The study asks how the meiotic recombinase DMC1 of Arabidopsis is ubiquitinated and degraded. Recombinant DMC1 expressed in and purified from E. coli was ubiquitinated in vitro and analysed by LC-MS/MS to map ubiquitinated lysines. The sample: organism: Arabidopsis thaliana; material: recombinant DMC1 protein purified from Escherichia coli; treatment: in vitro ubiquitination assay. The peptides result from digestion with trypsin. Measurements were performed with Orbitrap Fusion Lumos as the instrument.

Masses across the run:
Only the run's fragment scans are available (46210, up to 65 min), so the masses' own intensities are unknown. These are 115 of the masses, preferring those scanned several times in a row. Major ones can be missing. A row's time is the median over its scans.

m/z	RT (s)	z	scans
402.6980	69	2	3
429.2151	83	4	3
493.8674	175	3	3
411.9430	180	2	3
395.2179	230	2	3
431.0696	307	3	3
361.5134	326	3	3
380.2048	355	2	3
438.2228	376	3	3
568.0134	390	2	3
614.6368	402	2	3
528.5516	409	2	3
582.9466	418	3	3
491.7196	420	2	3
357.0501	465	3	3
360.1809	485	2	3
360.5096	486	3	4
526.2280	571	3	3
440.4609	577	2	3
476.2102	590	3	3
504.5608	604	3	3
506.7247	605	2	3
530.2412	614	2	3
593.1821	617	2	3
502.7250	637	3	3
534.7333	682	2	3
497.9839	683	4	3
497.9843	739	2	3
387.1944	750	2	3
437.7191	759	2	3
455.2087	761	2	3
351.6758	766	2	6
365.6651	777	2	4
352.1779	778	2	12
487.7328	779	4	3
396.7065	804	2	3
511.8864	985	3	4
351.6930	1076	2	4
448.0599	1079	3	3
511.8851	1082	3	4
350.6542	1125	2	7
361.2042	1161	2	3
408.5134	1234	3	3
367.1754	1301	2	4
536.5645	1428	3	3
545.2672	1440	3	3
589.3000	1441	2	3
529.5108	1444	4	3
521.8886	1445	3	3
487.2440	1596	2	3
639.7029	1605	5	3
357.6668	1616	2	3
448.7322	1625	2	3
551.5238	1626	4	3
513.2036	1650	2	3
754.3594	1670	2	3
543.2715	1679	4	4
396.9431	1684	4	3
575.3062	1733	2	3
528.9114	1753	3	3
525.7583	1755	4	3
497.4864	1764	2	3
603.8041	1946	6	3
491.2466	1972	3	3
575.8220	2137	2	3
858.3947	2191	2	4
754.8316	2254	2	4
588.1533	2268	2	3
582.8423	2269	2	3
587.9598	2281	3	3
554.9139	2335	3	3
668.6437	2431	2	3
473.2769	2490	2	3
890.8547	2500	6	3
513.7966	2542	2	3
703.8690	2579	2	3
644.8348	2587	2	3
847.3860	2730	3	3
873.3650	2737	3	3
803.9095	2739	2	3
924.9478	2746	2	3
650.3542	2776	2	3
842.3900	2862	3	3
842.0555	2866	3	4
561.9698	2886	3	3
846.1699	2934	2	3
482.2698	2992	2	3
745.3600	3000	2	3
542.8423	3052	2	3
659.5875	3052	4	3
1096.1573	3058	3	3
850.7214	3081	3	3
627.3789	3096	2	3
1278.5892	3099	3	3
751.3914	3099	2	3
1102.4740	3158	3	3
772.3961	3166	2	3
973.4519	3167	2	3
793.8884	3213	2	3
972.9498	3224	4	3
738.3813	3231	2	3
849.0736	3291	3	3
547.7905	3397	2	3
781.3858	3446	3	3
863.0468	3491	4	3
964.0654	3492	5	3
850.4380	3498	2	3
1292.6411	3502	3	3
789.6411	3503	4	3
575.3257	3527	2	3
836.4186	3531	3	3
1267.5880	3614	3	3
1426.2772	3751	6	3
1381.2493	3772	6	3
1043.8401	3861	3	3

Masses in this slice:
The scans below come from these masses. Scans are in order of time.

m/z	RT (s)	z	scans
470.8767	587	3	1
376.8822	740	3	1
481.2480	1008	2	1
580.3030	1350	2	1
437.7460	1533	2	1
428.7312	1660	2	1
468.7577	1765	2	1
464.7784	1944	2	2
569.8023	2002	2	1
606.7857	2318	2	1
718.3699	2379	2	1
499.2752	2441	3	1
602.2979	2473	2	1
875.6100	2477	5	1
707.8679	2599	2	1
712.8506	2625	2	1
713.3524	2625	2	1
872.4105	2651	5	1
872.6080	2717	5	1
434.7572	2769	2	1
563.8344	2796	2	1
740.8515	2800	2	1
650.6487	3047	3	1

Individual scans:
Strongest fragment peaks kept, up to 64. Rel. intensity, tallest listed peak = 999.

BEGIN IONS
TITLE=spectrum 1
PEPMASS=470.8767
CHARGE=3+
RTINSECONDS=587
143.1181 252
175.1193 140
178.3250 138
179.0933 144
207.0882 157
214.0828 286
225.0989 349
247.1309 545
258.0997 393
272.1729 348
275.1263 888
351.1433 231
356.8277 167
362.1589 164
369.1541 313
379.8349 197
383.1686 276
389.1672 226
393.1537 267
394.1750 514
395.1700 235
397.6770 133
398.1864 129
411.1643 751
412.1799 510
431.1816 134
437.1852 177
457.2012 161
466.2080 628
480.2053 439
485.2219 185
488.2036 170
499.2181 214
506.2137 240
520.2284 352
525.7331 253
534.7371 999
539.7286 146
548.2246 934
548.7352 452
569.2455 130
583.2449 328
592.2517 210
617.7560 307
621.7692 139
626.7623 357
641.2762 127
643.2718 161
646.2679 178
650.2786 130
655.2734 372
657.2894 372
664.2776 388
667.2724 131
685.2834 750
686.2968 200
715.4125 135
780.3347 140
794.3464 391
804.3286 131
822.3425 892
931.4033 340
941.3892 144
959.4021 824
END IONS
Putative IDs:
1. EGVGVESDSSDAEK via the M+2 peak (0.45)
2. EGVGVESSDSDAEK via the M+2 peak (0.05)
Annotation under the best match: 275.13 -> y5 2+; 411.16 -> y8-NH3 2+

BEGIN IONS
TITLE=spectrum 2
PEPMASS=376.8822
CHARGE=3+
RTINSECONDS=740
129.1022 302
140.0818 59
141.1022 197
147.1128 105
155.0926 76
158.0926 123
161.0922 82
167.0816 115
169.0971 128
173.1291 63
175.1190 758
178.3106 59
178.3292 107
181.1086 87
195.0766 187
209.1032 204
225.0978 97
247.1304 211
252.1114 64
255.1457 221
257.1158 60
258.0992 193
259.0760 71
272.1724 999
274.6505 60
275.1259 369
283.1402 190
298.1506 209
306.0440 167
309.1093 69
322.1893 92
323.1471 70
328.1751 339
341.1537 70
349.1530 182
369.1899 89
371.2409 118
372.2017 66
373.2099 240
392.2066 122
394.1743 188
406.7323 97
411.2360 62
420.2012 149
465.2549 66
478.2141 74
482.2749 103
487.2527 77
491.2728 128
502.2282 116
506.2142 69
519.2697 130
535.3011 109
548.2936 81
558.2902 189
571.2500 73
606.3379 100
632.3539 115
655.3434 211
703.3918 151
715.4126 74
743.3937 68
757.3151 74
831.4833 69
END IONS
Putative IDs:
1. KPAGGHVLAHAA (0.85)
Annotation: 161.09 -> y2; 169.10 -> b4-NH3 2+; 274.65 -> b6 2+; 298.15 -> y3; 369.19 -> y4; 411.24 -> b5; 482.27 -> y5; 548.29 -> b6; 831.48 -> b9

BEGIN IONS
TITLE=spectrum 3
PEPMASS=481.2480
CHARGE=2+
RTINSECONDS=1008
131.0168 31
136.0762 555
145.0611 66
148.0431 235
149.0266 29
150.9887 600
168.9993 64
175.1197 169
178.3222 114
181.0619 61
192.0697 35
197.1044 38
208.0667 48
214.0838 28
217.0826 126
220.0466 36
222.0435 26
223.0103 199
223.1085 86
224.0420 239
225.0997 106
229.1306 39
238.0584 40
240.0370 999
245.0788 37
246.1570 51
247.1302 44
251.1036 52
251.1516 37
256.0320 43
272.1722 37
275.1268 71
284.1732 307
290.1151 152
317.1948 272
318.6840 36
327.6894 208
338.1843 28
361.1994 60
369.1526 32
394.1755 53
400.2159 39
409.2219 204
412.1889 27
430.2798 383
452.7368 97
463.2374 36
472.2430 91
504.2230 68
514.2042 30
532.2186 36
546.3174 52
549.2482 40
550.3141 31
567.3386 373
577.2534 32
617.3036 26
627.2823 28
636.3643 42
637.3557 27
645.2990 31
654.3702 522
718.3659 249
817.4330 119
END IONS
Putative IDs:
1. GSYSHLAAR (0.99)
Annotation: 136.08 -> immonium Y; 145.06 -> b2; 175.12 -> y1; 197.10 -> internal-SH-CO; 223.11 -> internal-SY-CO; 225.10 -> internal-SH; 229.13 -> y2-NH3; 246.16 -> y2; 251.10 -> internal-SY; 251.15 -> internal-HL; 284.17 -> y5 2+; 290.12 -> b3-H2O; 317.19 -> y3; 318.68 -> y6-H2O 2+; 327.69 -> y6 2+; 338.18 -> internal-SHL; 400.22 -> y7-H2O 2+; 409.22 -> y7 2+; 430.28 -> y4; 452.74 -> y8 2+; 472.24 -> prec-H2O 2+; 504.22 -> a5; 514.20 -> b5-H2O; 532.22 -> b5; 550.31 -> y5-NH3; 567.34 -> y5; 617.30 -> a6; 636.36 -> y6-H2O; 645.30 -> b6; 654.37 -> y6; 817.43 -> y7

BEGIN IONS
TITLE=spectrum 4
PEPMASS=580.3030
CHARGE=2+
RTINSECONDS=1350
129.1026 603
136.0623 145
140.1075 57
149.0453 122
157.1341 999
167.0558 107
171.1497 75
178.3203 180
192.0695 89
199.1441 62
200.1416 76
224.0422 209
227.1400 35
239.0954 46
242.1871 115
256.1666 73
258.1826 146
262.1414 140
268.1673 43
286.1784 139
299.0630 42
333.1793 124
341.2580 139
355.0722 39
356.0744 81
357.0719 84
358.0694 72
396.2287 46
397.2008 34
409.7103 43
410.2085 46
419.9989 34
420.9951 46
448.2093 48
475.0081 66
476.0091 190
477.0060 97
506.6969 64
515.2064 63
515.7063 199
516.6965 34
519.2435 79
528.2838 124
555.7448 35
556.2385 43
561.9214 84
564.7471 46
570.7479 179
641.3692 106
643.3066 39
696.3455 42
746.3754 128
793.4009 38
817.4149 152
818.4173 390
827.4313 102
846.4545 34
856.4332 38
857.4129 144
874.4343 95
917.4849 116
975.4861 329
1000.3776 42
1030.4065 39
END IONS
Putative IDs:
1. LATGANALDTAAA (0.95)
2. LATGANLADTAAA (0.05)
Annotation under the best match: 157.13 -> a2; 258.18 -> a3; 268.17 -> b3-H2O; 286.18 -> b3; 333.18 -> y4; 396.23 -> b5-H2O; 448.21 -> y5; 528.28 -> b6; 746.38 -> y8; 817.41 -> y9; 827.43 -> b9; 856.43 -> y10-H2O; 857.41 -> y10-NH3; 874.43 -> y10; 975.49 -> y11

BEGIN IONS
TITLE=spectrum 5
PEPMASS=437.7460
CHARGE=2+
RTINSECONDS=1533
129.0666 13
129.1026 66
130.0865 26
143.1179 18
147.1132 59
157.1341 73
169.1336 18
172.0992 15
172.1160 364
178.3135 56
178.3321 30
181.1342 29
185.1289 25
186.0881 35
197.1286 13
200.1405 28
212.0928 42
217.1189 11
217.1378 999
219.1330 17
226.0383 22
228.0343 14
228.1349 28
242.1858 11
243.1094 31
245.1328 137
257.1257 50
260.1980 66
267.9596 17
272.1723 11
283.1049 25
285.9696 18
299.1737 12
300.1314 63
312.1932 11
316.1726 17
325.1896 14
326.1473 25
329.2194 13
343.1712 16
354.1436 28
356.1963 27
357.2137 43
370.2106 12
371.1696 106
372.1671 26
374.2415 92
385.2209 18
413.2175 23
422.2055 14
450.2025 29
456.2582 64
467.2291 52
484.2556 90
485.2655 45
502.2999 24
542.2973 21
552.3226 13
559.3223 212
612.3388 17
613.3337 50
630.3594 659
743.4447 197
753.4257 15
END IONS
Putative IDs:
1. MLAGQNLK (0.99)
Annotation: 129.07 -> internal-AG; 129.10 -> y1-H2O; 130.09 -> y1-NH3; 147.11 -> y1; 157.13 -> internal-LA-CO; 185.13 -> internal-LA; 186.09 -> internal-GQ; 200.14 -> internal-NL-CO; 217.14 -> a2; 228.13 -> internal-NL; 242.19 -> y2-H2O; 243.11 -> internal-QN; 245.13 -> b2; 257.13 -> internal-AGQ; 260.20 -> y2; 300.13 -> internal-GQN; 316.17 -> b3; 356.20 -> internal-QNL; 357.21 -> y3-NH3; 370.21 -> internal-LAGQ; 371.17 -> internal-AGQN; 374.24 -> y3; 413.22 -> internal-GQNL; 502.30 -> y4; 542.30 -> y5-NH3; 559.32 -> y5; 613.33 -> y6-NH3; 630.36 -> y6; 743.44 -> y7

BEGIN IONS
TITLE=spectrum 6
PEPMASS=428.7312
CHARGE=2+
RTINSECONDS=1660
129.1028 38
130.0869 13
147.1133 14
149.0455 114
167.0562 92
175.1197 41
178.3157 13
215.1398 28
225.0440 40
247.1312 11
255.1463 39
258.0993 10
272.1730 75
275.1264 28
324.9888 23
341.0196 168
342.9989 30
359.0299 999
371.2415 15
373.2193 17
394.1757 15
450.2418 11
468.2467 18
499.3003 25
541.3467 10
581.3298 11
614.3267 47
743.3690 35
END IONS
Putative IDs:
1. LEDNLPR (0.90)
Annotation: 175.12 -> y1; 215.14 -> a2; 255.15 -> y2-NH3; 272.17 -> y2; 499.30 -> y4; 614.33 -> y5; 743.37 -> y6

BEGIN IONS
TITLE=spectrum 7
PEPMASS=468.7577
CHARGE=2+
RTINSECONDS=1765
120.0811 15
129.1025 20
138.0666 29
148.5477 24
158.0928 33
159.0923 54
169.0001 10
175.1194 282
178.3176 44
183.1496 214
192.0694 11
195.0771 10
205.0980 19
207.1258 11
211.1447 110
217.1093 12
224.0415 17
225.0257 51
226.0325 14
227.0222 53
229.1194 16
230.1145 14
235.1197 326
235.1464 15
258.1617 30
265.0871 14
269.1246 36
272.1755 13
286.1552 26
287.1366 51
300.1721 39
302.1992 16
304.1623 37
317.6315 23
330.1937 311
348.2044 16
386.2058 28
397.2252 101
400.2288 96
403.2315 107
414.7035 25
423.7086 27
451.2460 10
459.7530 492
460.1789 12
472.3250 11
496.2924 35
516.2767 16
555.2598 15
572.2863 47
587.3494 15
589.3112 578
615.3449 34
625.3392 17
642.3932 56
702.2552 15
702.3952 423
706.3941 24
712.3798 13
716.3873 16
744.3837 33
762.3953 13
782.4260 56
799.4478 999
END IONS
Putative IDs:
1. HPLWVER (0.99)
Annotation: 158.09 -> y1-NH3; 159.09 -> immonium W; 175.12 -> y1; 183.15 -> internal-PL-CO; 207.13 -> a2; 211.14 -> internal-PL; 217.11 -> b2-H2O; 229.12 -> internal-VE; 235.12 -> b2; 272.18 -> internal-LW-CO; 286.16 -> y2-H2O; 287.14 -> y2-NH3; 300.17 -> internal-LW; 304.16 -> y2; 330.19 -> b3-H2O; 348.20 -> b3; 386.21 -> y3-NH3; 397.23 -> internal-PLW; 400.23 -> y6 2+; 403.23 -> y3; 459.75 -> prec-H2O 2+; 496.29 -> internal-PLWV; 516.28 -> b4-H2O; 572.29 -> y4-NH3; 589.31 -> y4; 615.34 -> b5-H2O; 625.34 -> internal-PLWVE; 702.40 -> y5; 744.38 -> b6-H2O; 762.40 -> b6; 782.43 -> y6-NH3; 799.45 -> y6

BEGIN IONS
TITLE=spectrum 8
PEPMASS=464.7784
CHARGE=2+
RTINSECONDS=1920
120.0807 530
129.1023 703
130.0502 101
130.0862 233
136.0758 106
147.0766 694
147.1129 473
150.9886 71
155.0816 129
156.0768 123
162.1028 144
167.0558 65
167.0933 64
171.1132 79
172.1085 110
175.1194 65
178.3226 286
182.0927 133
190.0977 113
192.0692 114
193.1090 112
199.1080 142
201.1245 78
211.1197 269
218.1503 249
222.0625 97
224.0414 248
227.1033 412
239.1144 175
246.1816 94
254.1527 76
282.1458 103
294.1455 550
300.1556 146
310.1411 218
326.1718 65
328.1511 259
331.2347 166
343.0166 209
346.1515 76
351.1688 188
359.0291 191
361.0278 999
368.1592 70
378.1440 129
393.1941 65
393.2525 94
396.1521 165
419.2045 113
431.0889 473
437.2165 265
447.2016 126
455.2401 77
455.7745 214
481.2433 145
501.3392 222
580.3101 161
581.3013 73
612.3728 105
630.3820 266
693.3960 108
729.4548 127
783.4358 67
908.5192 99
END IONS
Putative IDs:
1. QAVEAVLAK (0.99)
Annotation: 129.10 -> y1-H2O; 130.09 -> y1-NH3; 147.11 -> y1; 172.11 -> a2; 182.09 -> b2-H2O; 201.12 -> y2-NH3; 218.15 -> y2; 282.15 -> b3-NH3; 300.16 -> internal-AVE; 331.23 -> y3; 455.77 -> prec-H2O 2+; 481.24 -> b5-H2O; 501.34 -> y5; 580.31 -> b6-H2O; 612.37 -> y6-H2O; 630.38 -> y6; 693.40 -> b7-H2O; 729.45 -> y7

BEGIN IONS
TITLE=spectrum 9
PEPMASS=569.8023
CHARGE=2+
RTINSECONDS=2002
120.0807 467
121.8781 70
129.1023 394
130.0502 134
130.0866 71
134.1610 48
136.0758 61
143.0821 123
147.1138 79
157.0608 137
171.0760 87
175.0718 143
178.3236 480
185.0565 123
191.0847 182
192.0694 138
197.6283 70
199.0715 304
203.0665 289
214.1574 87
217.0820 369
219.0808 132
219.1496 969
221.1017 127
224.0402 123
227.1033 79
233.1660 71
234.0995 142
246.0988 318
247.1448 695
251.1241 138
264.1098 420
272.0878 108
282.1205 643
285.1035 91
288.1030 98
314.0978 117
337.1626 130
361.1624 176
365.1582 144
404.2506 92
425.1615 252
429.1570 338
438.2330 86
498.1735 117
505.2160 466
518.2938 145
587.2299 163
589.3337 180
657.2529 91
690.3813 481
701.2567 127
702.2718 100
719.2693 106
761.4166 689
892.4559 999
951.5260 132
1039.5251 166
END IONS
Putative IDs:
1. VFMATANGTVK (0.99)
Annotation: 120.08 -> immonium F; 129.10 -> y1-H2O; 130.09 -> y1-NH3; 147.11 -> y1; 219.15 -> a2; 247.14 -> b2; 404.25 -> y4; 518.29 -> y5; 589.33 -> y6; 690.38 -> y7; 761.42 -> y8; 892.46 -> y9; 1039.53 -> y10

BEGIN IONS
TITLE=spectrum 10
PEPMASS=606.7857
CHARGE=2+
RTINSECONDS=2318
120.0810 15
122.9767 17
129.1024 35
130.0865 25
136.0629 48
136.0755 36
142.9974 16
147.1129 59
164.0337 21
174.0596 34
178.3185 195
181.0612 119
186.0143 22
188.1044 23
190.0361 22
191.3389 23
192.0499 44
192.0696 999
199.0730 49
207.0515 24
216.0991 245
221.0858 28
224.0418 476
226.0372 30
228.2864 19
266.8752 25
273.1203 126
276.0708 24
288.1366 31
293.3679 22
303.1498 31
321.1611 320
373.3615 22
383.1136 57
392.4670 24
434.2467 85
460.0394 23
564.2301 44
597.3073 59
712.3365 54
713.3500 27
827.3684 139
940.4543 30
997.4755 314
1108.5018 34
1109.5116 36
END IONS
Putative IDs:
1. SQGLDDYIC[Propionamide]K (0.99)
Annotation: 129.10 -> y1-H2O; 130.09 -> y1-NH3; 136.08 -> immonium Y; 147.11 -> y1; 188.10 -> a2; 199.07 -> b2-NH3; 216.10 -> b2; 273.12 -> b3; 303.15 -> y2-H2O; 321.16 -> y2; 434.25 -> y3; 597.31 -> y4; 712.34 -> y5; 827.37 -> y6; 940.45 -> y7; 997.48 -> y8; 1108.50 -> y9-NH3; 1109.51 -> y9-NH3 iso1

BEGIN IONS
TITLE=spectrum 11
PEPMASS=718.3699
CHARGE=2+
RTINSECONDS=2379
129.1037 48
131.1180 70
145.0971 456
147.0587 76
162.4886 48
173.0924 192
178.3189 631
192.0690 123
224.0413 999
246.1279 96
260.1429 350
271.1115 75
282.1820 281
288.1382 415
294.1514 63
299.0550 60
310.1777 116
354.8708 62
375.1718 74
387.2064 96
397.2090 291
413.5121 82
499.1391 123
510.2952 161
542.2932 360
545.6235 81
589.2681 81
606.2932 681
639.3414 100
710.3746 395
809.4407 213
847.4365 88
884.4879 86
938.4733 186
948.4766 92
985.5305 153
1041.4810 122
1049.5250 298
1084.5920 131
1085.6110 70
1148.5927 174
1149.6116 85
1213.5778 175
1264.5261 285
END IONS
Putative IDs:
1. LC[Propionamide]VTTQLPTNM[Oxidation]K (0.99)
Annotation: 129.10 -> y1-H2O; 260.14 -> a2; 288.14 -> b2; 294.15 -> y2; 375.17 -> internal-C[Propionamide]VT; 387.21 -> b3; 542.29 -> y5-CH4SO; 589.27 -> y5-NH3; 606.29 -> y5; 847.44 -> y7; 884.49 -> y8-CH4SO; 948.48 -> y8; 985.53 -> y9-CH4SO; 1049.53 -> y9; 1148.59 -> y10

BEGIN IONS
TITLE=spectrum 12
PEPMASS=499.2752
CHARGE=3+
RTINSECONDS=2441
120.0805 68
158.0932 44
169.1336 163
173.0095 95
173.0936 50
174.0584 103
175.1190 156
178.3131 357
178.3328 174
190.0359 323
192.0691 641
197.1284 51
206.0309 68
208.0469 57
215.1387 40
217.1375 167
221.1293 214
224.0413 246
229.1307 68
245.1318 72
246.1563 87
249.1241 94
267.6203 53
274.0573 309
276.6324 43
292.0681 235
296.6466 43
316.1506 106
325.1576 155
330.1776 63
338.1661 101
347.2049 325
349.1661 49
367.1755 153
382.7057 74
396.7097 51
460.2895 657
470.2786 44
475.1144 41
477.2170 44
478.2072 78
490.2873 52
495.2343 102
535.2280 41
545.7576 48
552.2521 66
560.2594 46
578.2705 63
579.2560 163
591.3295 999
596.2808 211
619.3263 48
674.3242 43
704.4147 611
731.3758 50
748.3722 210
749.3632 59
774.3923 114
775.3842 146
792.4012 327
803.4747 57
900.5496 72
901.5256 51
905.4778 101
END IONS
Putative IDs:
1. QTHQTPVIMLTAR (0.99)
Annotation: 158.09 -> y1-NH3; 169.13 -> internal-PV-CO; 173.09 -> internal-TA; 175.12 -> y1; 197.13 -> internal-PV; 215.14 -> internal-LT; 217.14 -> internal-IM-CO; 229.13 -> y2-NH3; 245.13 -> internal-IM; 246.16 -> y2; 330.18 -> y3-NH3; 338.17 -> b6-H2O 2+; 347.20 -> y3; 349.17 -> b3-H2O; 367.18 -> b3; 396.71 -> b7 2+; 460.29 -> y4; 477.22 -> b4-H2O; 478.21 -> b4-NH3; 495.23 -> b4; 578.27 -> b5-H2O; 579.26 -> b5-NH3; 591.33 -> y5; 596.28 -> b5; 704.41 -> y6; 774.39 -> b7-H2O; 775.38 -> b7-NH3; 792.40 -> b7; 803.47 -> y7; 900.55 -> y8; 905.48 -> b8

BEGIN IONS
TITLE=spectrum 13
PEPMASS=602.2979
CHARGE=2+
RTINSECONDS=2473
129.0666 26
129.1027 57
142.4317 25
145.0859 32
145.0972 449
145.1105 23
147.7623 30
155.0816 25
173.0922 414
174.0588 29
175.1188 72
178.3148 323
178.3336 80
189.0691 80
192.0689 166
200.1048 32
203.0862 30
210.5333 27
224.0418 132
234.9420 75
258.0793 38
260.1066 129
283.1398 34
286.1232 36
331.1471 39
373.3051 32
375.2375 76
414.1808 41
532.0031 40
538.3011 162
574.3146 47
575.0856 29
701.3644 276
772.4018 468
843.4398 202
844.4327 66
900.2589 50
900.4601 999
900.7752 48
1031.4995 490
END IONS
Putative IDs:
1. TAMGAAYYSLR (0.99)
Annotation: 129.07 -> internal-GA; 145.10 -> a2; 155.08 -> b2-H2O; 173.09 -> b2; 175.12 -> y1; 189.07 -> internal-MG; 200.10 -> internal-GAA; 203.09 -> internal-AM; 260.11 -> internal-AMG; 286.12 -> b3-H2O; 331.15 -> internal-AMGA; 375.24 -> y3; 414.18 -> b5-H2O; 538.30 -> y4; 701.36 -> y5; 772.40 -> y6; 843.44 -> y7; 900.46 -> y8; 1031.50 -> y9

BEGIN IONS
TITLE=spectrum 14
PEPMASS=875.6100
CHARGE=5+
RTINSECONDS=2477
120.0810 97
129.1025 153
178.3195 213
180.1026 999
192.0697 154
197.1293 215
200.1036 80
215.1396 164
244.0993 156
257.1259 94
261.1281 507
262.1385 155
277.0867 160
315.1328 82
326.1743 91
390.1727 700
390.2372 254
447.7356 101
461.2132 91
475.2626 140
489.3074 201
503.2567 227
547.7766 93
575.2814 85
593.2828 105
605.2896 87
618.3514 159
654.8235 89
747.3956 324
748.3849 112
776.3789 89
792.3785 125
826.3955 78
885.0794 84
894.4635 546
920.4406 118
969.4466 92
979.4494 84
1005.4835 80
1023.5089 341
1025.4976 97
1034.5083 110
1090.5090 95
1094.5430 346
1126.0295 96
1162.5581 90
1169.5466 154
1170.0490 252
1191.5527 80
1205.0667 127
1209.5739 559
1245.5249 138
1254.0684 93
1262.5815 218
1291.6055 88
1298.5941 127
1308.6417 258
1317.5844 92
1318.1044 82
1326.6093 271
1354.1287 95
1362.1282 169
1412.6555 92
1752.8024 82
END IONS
Putative IDs:
1. LM[Oxidation]EIAQQQHAQQQTAGADASANNAKDDDVVDAEFEEVKDK (0.99)
Annotation: 120.08 -> immonium F; 129.10 -> y1-H2O; 197.13 -> b2-CH4SO; 200.10 -> internal-AQ; 257.13 -> internal-QQ; 261.13 -> b2; 262.14 -> y2; 277.09 -> internal-M[Oxidation]E; 315.13 -> internal-AGAD; 326.17 -> b3-CH4SO; 390.17 -> b3; 390.24 -> y3; 447.74 -> y7 2+; 461.21 -> internal-M[Oxidation]EIA; 475.26 -> a4; 489.31 -> y4; 503.26 -> b4; 547.78 -> y9 2+; 575.28 -> b10-NH3 2+; 605.29 -> y10 2+; 618.35 -> y5; 654.82 -> y11 2+; 747.40 -> y6; 826.40 -> b14 2+; 894.46 -> y7; 1023.51 -> y8; 1090.51 -> y19 2+; 1094.54 -> y9; 1126.03 -> y20 2+; 1169.55 -> y21 2+; 1170.05 -> y21 2+ iso1; 1191.55 -> y10-H2O; 1205.07 -> y22 2+; 1209.57 -> y10; 1254.07 -> y23-NH3 2+; 1262.58 -> y23 2+; 1291.61 -> y11-NH3; 1308.64 -> y11; 1318.10 -> y25-NH3 2+; 1326.61 -> y25 2+; 1362.13 -> y26 2+; 1412.66 -> y27 2+; 1752.80 -> y15

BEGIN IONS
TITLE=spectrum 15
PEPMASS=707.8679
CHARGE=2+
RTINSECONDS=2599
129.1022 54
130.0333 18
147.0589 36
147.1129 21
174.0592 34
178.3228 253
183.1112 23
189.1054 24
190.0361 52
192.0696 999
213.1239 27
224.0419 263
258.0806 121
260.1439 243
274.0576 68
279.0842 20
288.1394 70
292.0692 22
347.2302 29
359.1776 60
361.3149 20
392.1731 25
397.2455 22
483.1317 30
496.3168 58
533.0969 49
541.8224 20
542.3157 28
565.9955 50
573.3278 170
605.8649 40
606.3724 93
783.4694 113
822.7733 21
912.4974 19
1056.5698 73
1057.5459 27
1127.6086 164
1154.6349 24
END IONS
Putative IDs:
1. C[Propionamide]LAGSEPIPESLK (0.99)
Annotation: 129.10 -> y1-H2O; 147.06 -> a1; 147.11 -> y1; 260.14 -> a2; 288.14 -> b2; 347.23 -> y3; 359.18 -> b3; 573.33 -> y5; 783.47 -> y7; 912.50 -> y8; 1056.57 -> y10; 1127.61 -> y11

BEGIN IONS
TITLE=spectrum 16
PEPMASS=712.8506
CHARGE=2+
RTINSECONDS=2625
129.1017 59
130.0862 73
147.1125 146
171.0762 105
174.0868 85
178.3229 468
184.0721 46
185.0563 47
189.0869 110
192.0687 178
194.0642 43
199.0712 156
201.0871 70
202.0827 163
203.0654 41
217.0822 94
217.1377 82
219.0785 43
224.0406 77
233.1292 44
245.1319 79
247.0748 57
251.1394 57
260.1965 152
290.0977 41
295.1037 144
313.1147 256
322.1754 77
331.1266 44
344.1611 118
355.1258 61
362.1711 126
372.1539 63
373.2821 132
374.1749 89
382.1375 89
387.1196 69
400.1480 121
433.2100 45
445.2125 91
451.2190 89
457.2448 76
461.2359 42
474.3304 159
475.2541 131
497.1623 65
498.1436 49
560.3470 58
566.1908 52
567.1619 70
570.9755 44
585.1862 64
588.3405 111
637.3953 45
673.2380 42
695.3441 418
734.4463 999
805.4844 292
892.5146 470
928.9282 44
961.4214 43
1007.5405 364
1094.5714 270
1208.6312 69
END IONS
Putative IDs:
1. ESNSDSAPYTLLK (0.99)
Annotation: 129.10 -> y1-H2O; 130.09 -> y1-NH3; 147.11 -> y1; 174.09 -> internal-SN-CO; 184.07 -> internal-SN-H2O; 185.06 -> internal-SD-H2O; 189.09 -> a2; 199.07 -> b2-H2O; 202.08 -> internal-SN; 203.07 -> internal-SD; 217.08 -> b2; 260.20 -> y2; 290.10 -> internal-SDS; 313.11 -> b3-H2O; 331.13 -> b3; 344.16 -> internal-PYT-H2O; 362.17 -> internal-PYT; 373.28 -> y3; 400.15 -> b4-H2O; 433.21 -> internal-APYT; 474.33 -> y4; 475.25 -> internal-PYTL; 588.34 -> internal-PYTLL; 637.40 -> y5; 673.24 -> b7-H2O; 734.45 -> y6; 805.48 -> y7; 892.51 -> y8; 1007.54 -> y9; 1094.57 -> y10; 1208.63 -> y11

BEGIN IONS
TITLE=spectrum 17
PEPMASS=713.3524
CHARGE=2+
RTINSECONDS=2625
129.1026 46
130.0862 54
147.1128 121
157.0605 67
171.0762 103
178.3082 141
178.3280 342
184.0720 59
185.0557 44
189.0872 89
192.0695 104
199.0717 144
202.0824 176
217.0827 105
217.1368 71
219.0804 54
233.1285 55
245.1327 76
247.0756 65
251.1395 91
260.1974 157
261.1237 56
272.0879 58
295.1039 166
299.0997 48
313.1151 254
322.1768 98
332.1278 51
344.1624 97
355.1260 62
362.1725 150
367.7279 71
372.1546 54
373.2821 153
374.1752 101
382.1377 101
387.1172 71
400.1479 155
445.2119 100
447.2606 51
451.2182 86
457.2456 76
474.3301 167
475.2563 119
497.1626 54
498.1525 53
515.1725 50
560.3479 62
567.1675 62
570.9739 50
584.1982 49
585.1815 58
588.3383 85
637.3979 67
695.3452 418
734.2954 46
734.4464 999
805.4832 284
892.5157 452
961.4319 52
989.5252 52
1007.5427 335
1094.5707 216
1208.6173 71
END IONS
Putative IDs:
1. ESNSDSAPYTLLK via the M+1 peak (0.99)
Annotation: 129.10 -> y1-H2O; 130.09 -> y1-NH3; 147.11 -> y1; 184.07 -> internal-SN-H2O; 189.09 -> a2; 199.07 -> b2-H2O; 202.08 -> internal-SN; 217.08 -> b2; 233.13 -> internal-PY-CO; 260.20 -> y2; 261.12 -> internal-PY; 313.12 -> b3-H2O; 344.16 -> internal-PYT-H2O; 362.17 -> internal-PYT; 367.73 -> y6 2+; 373.28 -> y3; 400.15 -> b4-H2O; 474.33 -> y4; 475.26 -> internal-PYTL; 515.17 -> b5-H2O; 588.34 -> internal-PYTLL; 637.40 -> y5; 734.45 -> y6; 805.48 -> y7; 892.52 -> y8; 989.53 -> y9-H2O; 1007.54 -> y9; 1094.57 -> y10; 1208.62 -> y11

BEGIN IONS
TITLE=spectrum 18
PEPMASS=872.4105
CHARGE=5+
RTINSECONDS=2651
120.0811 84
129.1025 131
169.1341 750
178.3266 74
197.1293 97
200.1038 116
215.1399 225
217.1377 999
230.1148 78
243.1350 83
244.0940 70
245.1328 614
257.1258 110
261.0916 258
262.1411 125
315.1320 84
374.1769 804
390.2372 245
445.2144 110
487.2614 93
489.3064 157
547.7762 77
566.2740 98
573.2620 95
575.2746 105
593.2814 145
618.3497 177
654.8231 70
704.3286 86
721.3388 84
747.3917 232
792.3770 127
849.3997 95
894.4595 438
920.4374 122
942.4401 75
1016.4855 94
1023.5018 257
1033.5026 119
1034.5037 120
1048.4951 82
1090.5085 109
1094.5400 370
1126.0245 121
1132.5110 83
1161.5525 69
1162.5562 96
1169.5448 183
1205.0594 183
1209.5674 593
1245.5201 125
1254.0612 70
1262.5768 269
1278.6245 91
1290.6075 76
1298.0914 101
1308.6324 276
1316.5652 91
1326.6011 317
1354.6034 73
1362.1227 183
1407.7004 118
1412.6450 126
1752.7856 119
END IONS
Against scan 14, this peptide measures about 16.00 Da lighter. Shared peaks include that scan's y19 2+, y20 2+, y21 2+, y22 2+, y23 2+, y25 2+, y26 2+ and y27 2+. Shifted by that mass: scan 14's b2 to 245.13, b3 to 374.18, b4 to 487.26.
Putative IDs:
1. LMEIAQQQHAQQQTAGADASANNAKDDDVVDAEFEEVKDK (0.99)
Annotation: 120.08 -> immonium F; 129.10 -> y1-H2O; 200.10 -> internal-AQ; 215.14 -> internal-EI-CO; 217.14 -> a2; 230.11 -> internal-QT; 243.14 -> internal-EI; 244.09 -> internal-GAD; 245.13 -> b2; 257.13 -> internal-QQ; 261.09 -> internal-ME; 262.14 -> y2; 315.13 -> internal-AGAD; 374.18 -> b3; 390.24 -> y3; 445.21 -> internal-MEIA; 487.26 -> b4; 489.31 -> y4; 547.78 -> y9 2+; 618.35 -> y5; 654.82 -> y11 2+; 747.39 -> y6; 894.46 -> y7; 1023.50 -> y8; 1090.51 -> y19 2+; 1094.54 -> y9; 1126.02 -> y20 2+; 1169.54 -> y21 2+; 1205.06 -> y22 2+; 1209.57 -> y10; 1254.06 -> y23-NH3 2+; 1262.58 -> y23 2+; 1278.62 -> b11; 1298.09 -> y24 2+; 1308.63 -> y11; 1326.60 -> y25 2+; 1362.12 -> y26 2+; 1407.70 -> y12; 1412.65 -> y27 2+; 1752.79 -> y15

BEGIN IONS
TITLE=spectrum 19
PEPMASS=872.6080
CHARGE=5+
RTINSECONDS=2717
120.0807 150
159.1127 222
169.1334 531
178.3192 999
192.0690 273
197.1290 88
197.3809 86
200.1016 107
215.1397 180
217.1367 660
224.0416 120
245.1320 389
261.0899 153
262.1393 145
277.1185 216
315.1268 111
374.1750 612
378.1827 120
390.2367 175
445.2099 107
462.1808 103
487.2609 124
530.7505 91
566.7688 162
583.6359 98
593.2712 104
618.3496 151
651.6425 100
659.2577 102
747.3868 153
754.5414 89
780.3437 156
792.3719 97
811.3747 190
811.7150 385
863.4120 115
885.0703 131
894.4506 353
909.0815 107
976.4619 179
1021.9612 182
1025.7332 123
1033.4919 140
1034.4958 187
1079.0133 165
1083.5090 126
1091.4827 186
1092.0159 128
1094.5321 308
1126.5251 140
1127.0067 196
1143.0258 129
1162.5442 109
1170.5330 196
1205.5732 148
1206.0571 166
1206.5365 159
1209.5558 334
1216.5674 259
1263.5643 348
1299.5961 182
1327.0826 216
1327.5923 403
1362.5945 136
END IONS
Against scan 18, this peptide measures about 0.99 Da heavier. Recurring here: that scan's b4, y2, y3, y5, y6, y7, y9 and y10. Shifted by that mass, divided by the ion's charge: scan 18's y20 2+ to 1126.53, y25 2+ to 1327.08, y26 2+ to 1362.59.
Putative IDs:
1. LMEIAQQQHAQQQTAGADASAN[Deamidated]NAKDDDVVDAEFEEVKDK (0.55)
2. LMEIAQQQHAQQQTAGADASANN[Deamidated]AKDDDVVDAEFEEVKDK (0.25)
Annotation under the best match: 120.08 -> immonium F; 200.10 -> internal-AGA; 217.14 -> a2; 245.13 -> b2; 262.14 -> y2; 374.18 -> b3; 390.24 -> y3; 445.21 -> internal-MEIA; 487.26 -> b4; 618.35 -> y5; 747.39 -> y6; 780.34 -> y21 3+; 885.07 -> y25 3+; 894.45 -> y7; 976.46 -> y17 2+; 1033.49 -> y18 2+; 1094.53 -> y9; 1126.53 -> y20 2+; 1209.56 -> y10; 1327.08 -> y25 2+; 1327.59 -> y25 2+ iso1; 1362.59 -> y26 2+

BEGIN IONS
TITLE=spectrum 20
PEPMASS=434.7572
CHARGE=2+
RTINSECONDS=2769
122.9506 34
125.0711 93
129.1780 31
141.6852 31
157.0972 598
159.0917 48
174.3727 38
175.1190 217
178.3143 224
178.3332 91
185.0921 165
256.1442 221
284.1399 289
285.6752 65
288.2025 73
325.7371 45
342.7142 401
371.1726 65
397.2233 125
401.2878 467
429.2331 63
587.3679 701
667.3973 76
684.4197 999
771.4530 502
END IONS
Putative IDs:
1. PSPWIIR (0.99)
Annotation: 157.10 -> a2; 159.09 -> immonium W; 175.12 -> y1; 185.09 -> b2; 256.14 -> internal-PW-CO; 284.14 -> internal-PW; 285.68 -> y4-NH3 2+; 288.20 -> y2; 342.71 -> y5 2+; 371.17 -> internal-SPW; 397.22 -> internal-PWI; 401.29 -> y3; 587.37 -> y4; 667.40 -> y5-NH3; 684.42 -> y5; 771.45 -> y6

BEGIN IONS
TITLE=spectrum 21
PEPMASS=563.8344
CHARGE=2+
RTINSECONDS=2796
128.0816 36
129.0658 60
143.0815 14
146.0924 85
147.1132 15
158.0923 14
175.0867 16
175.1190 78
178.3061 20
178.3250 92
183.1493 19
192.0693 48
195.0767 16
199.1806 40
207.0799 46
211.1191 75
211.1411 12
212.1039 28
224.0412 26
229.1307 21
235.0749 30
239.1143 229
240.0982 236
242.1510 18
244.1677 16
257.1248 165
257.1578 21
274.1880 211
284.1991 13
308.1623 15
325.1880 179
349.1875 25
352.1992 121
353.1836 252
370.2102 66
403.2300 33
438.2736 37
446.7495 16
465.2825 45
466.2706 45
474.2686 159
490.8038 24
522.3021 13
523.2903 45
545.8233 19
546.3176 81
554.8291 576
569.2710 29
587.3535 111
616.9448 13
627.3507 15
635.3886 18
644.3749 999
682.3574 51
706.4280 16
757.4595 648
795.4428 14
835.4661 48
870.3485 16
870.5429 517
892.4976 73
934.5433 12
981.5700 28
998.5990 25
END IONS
Putative IDs:
1. QQIIGLAEVR (0.99)
Annotation: 158.09 -> y1-NH3; 175.12 -> y1; 229.13 -> a2; 239.11 -> b2-H2O; 240.10 -> b2-NH3; 242.15 -> internal-QI; 257.12 -> b2; 274.19 -> y2; 284.20 -> internal-IIG; 352.20 -> b3-H2O; 353.18 -> b3-NH3; 370.21 -> b3; 403.23 -> y3; 465.28 -> b4-H2O; 466.27 -> b4-NH3; 474.27 -> y4; 490.80 -> y9-H2O 2+; 522.30 -> b5-H2O; 523.29 -> b5-NH3; 554.83 -> prec-H2O 2+; 587.35 -> y5; 627.35 -> y6-NH3; 635.39 -> b6-H2O; 644.37 -> y6; 706.43 -> b7-H2O; 757.46 -> y7; 835.47 -> b8-H2O; 870.54 -> y8; 934.54 -> b9-H2O; 981.57 -> y9-NH3; 998.60 -> y9

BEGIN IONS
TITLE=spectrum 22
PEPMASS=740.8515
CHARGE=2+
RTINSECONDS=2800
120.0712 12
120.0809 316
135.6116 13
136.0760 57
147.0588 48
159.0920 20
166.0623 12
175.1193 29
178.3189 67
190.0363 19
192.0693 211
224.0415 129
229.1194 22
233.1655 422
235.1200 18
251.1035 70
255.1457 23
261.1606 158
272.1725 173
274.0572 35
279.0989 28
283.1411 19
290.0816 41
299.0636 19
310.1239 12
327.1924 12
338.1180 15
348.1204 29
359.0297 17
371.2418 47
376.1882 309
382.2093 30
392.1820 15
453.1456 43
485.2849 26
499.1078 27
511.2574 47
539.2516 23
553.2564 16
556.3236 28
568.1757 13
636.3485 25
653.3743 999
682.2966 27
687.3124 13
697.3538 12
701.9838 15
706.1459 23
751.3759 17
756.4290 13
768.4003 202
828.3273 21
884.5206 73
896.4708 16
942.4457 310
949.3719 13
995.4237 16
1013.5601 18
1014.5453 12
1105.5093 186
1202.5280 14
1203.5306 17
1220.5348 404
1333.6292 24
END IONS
Putative IDs:
1. FLDYC[Propionamide]DPANVPR (0.99)
Annotation: 120.08 -> immonium F; 136.08 -> immonium Y; 175.12 -> y1; 229.12 -> internal-LD; 233.17 -> a2; 251.10 -> internal-DY-CO; 255.15 -> y2-NH3; 261.16 -> b2; 272.17 -> y2; 279.10 -> internal-DY; 283.14 -> internal-PAN; 290.08 -> internal-C[Propionamide]D; 310.12 -> internal-YC[Propionamide]-CO; 327.19 -> y6 2+; 338.12 -> internal-YC[Propionamide]; 371.24 -> y3; 376.19 -> b3; 382.21 -> internal-PANV; 392.18 -> internal-LDY; 453.15 -> internal-DYC[Propionamide]; 485.28 -> y4; 511.26 -> a4; 539.25 -> b4; 553.26 -> y9 2+; 556.32 -> y5; 568.18 -> internal-DYC[Propionamide]D; 636.35 -> y6-NH3; 653.37 -> y6; 751.38 -> y7-NH3; 768.40 -> y7; 828.33 -> b6; 942.45 -> y8; 1105.51 -> y9; 1202.53 -> y10-H2O; 1203.53 -> y10-H2O iso1; 1220.53 -> y10; 1333.63 -> y11

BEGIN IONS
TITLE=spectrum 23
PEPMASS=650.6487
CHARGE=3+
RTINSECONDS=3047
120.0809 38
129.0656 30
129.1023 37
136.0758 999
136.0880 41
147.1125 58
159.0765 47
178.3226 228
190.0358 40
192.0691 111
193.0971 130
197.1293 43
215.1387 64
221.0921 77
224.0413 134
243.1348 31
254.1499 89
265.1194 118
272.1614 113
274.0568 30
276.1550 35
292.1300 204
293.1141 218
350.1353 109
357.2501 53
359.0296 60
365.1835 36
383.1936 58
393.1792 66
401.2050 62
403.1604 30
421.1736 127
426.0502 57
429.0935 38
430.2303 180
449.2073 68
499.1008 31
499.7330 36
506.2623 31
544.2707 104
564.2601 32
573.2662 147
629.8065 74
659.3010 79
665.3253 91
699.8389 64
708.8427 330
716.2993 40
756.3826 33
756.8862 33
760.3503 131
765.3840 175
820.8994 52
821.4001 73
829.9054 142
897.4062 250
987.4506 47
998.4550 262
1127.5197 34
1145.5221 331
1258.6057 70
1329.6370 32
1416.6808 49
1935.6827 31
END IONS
Putative IDs:
1. AGYEISAIFTHTDNPGEK (0.99)
Annotation: 120.08 -> immonium F; 129.07 -> b2; 129.10 -> y1-H2O; 136.08 -> immonium Y; 147.11 -> y1; 159.08 -> internal-SA; 193.10 -> internal-GY-CO; 215.14 -> internal-EI-CO; 221.09 -> internal-GY; 243.13 -> internal-EI; 254.15 -> internal-ISA-H2O; 265.12 -> internal-YE-CO; 272.16 -> internal-ISA; 276.16 -> y2; 292.13 -> b3; 293.11 -> internal-YE; 350.14 -> internal-GYE; 393.18 -> a4; 401.21 -> internal-EISA; 403.16 -> b4-H2O; 421.17 -> b4; 430.23 -> y4; 449.21 -> y8 2+; 499.73 -> y9 2+; 544.27 -> y5; 564.26 -> y10-H2O 2+; 573.27 -> y10 2+; 629.81 -> y11 2+; 659.30 -> y6; 665.33 -> y12 2+; 699.84 -> y13-H2O 2+; 708.84 -> y13 2+; 756.38 -> y14-H2O 2+; 756.89 -> y14-H2O 2+ iso1; 760.35 -> y7; 765.38 -> y14 2+; 820.90 -> y15-H2O 2+; 821.40 -> y15-NH3 2+; 829.91 -> y15 2+; 897.41 -> y8; 998.46 -> y9; 1127.52 -> y10-H2O; 1145.52 -> y10; 1258.61 -> y11; 1329.64 -> y12; 1416.68 -> y13

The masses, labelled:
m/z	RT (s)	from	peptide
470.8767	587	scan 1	EGVGVESDSSDAEK via the M+2 peak (only a guess)
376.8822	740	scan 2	KPAGGHVLAHAA
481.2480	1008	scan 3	GSYSHLAAR
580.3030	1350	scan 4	LATGANALDTAAA
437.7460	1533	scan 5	MLAGQNLK
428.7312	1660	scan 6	LEDNLPR
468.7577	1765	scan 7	HPLWVER
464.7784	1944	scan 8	QAVEAVLAK
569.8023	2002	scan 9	VFMATANGTVK
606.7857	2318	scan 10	SQGLDDYIC[Propionamide]K
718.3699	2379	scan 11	LC[Propionamide]VTTQLPTNM[Oxidation]K
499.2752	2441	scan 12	QTHQTPVIMLTAR
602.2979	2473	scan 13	TAMGAAYYSLR
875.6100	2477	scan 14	LM[Oxidation]EIAQQQHAQQQTAGADASANNAKDDDVVDAEFEEVKDK
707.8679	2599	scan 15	C[Propionamide]LAGSEPIPESLK
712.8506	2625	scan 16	ESNSDSAPYTLLK
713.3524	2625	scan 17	ESNSDSAPYTLLK via the M+1 peak
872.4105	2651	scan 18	LMEIAQQQHAQQQTAGADASANNAKDDDVVDAEFEEVKDK
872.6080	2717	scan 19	LMEIAQQQHAQQQTAGADASAN[Deamidated]NAKDDDVVDAEFEEVKDK (uncertain)
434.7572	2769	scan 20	PSPWIIR
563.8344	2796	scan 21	QQIIGLAEVR
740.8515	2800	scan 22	FLDYC[Propionamide]DPANVPR
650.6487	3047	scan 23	AGYEISAIFTHTDNPGEK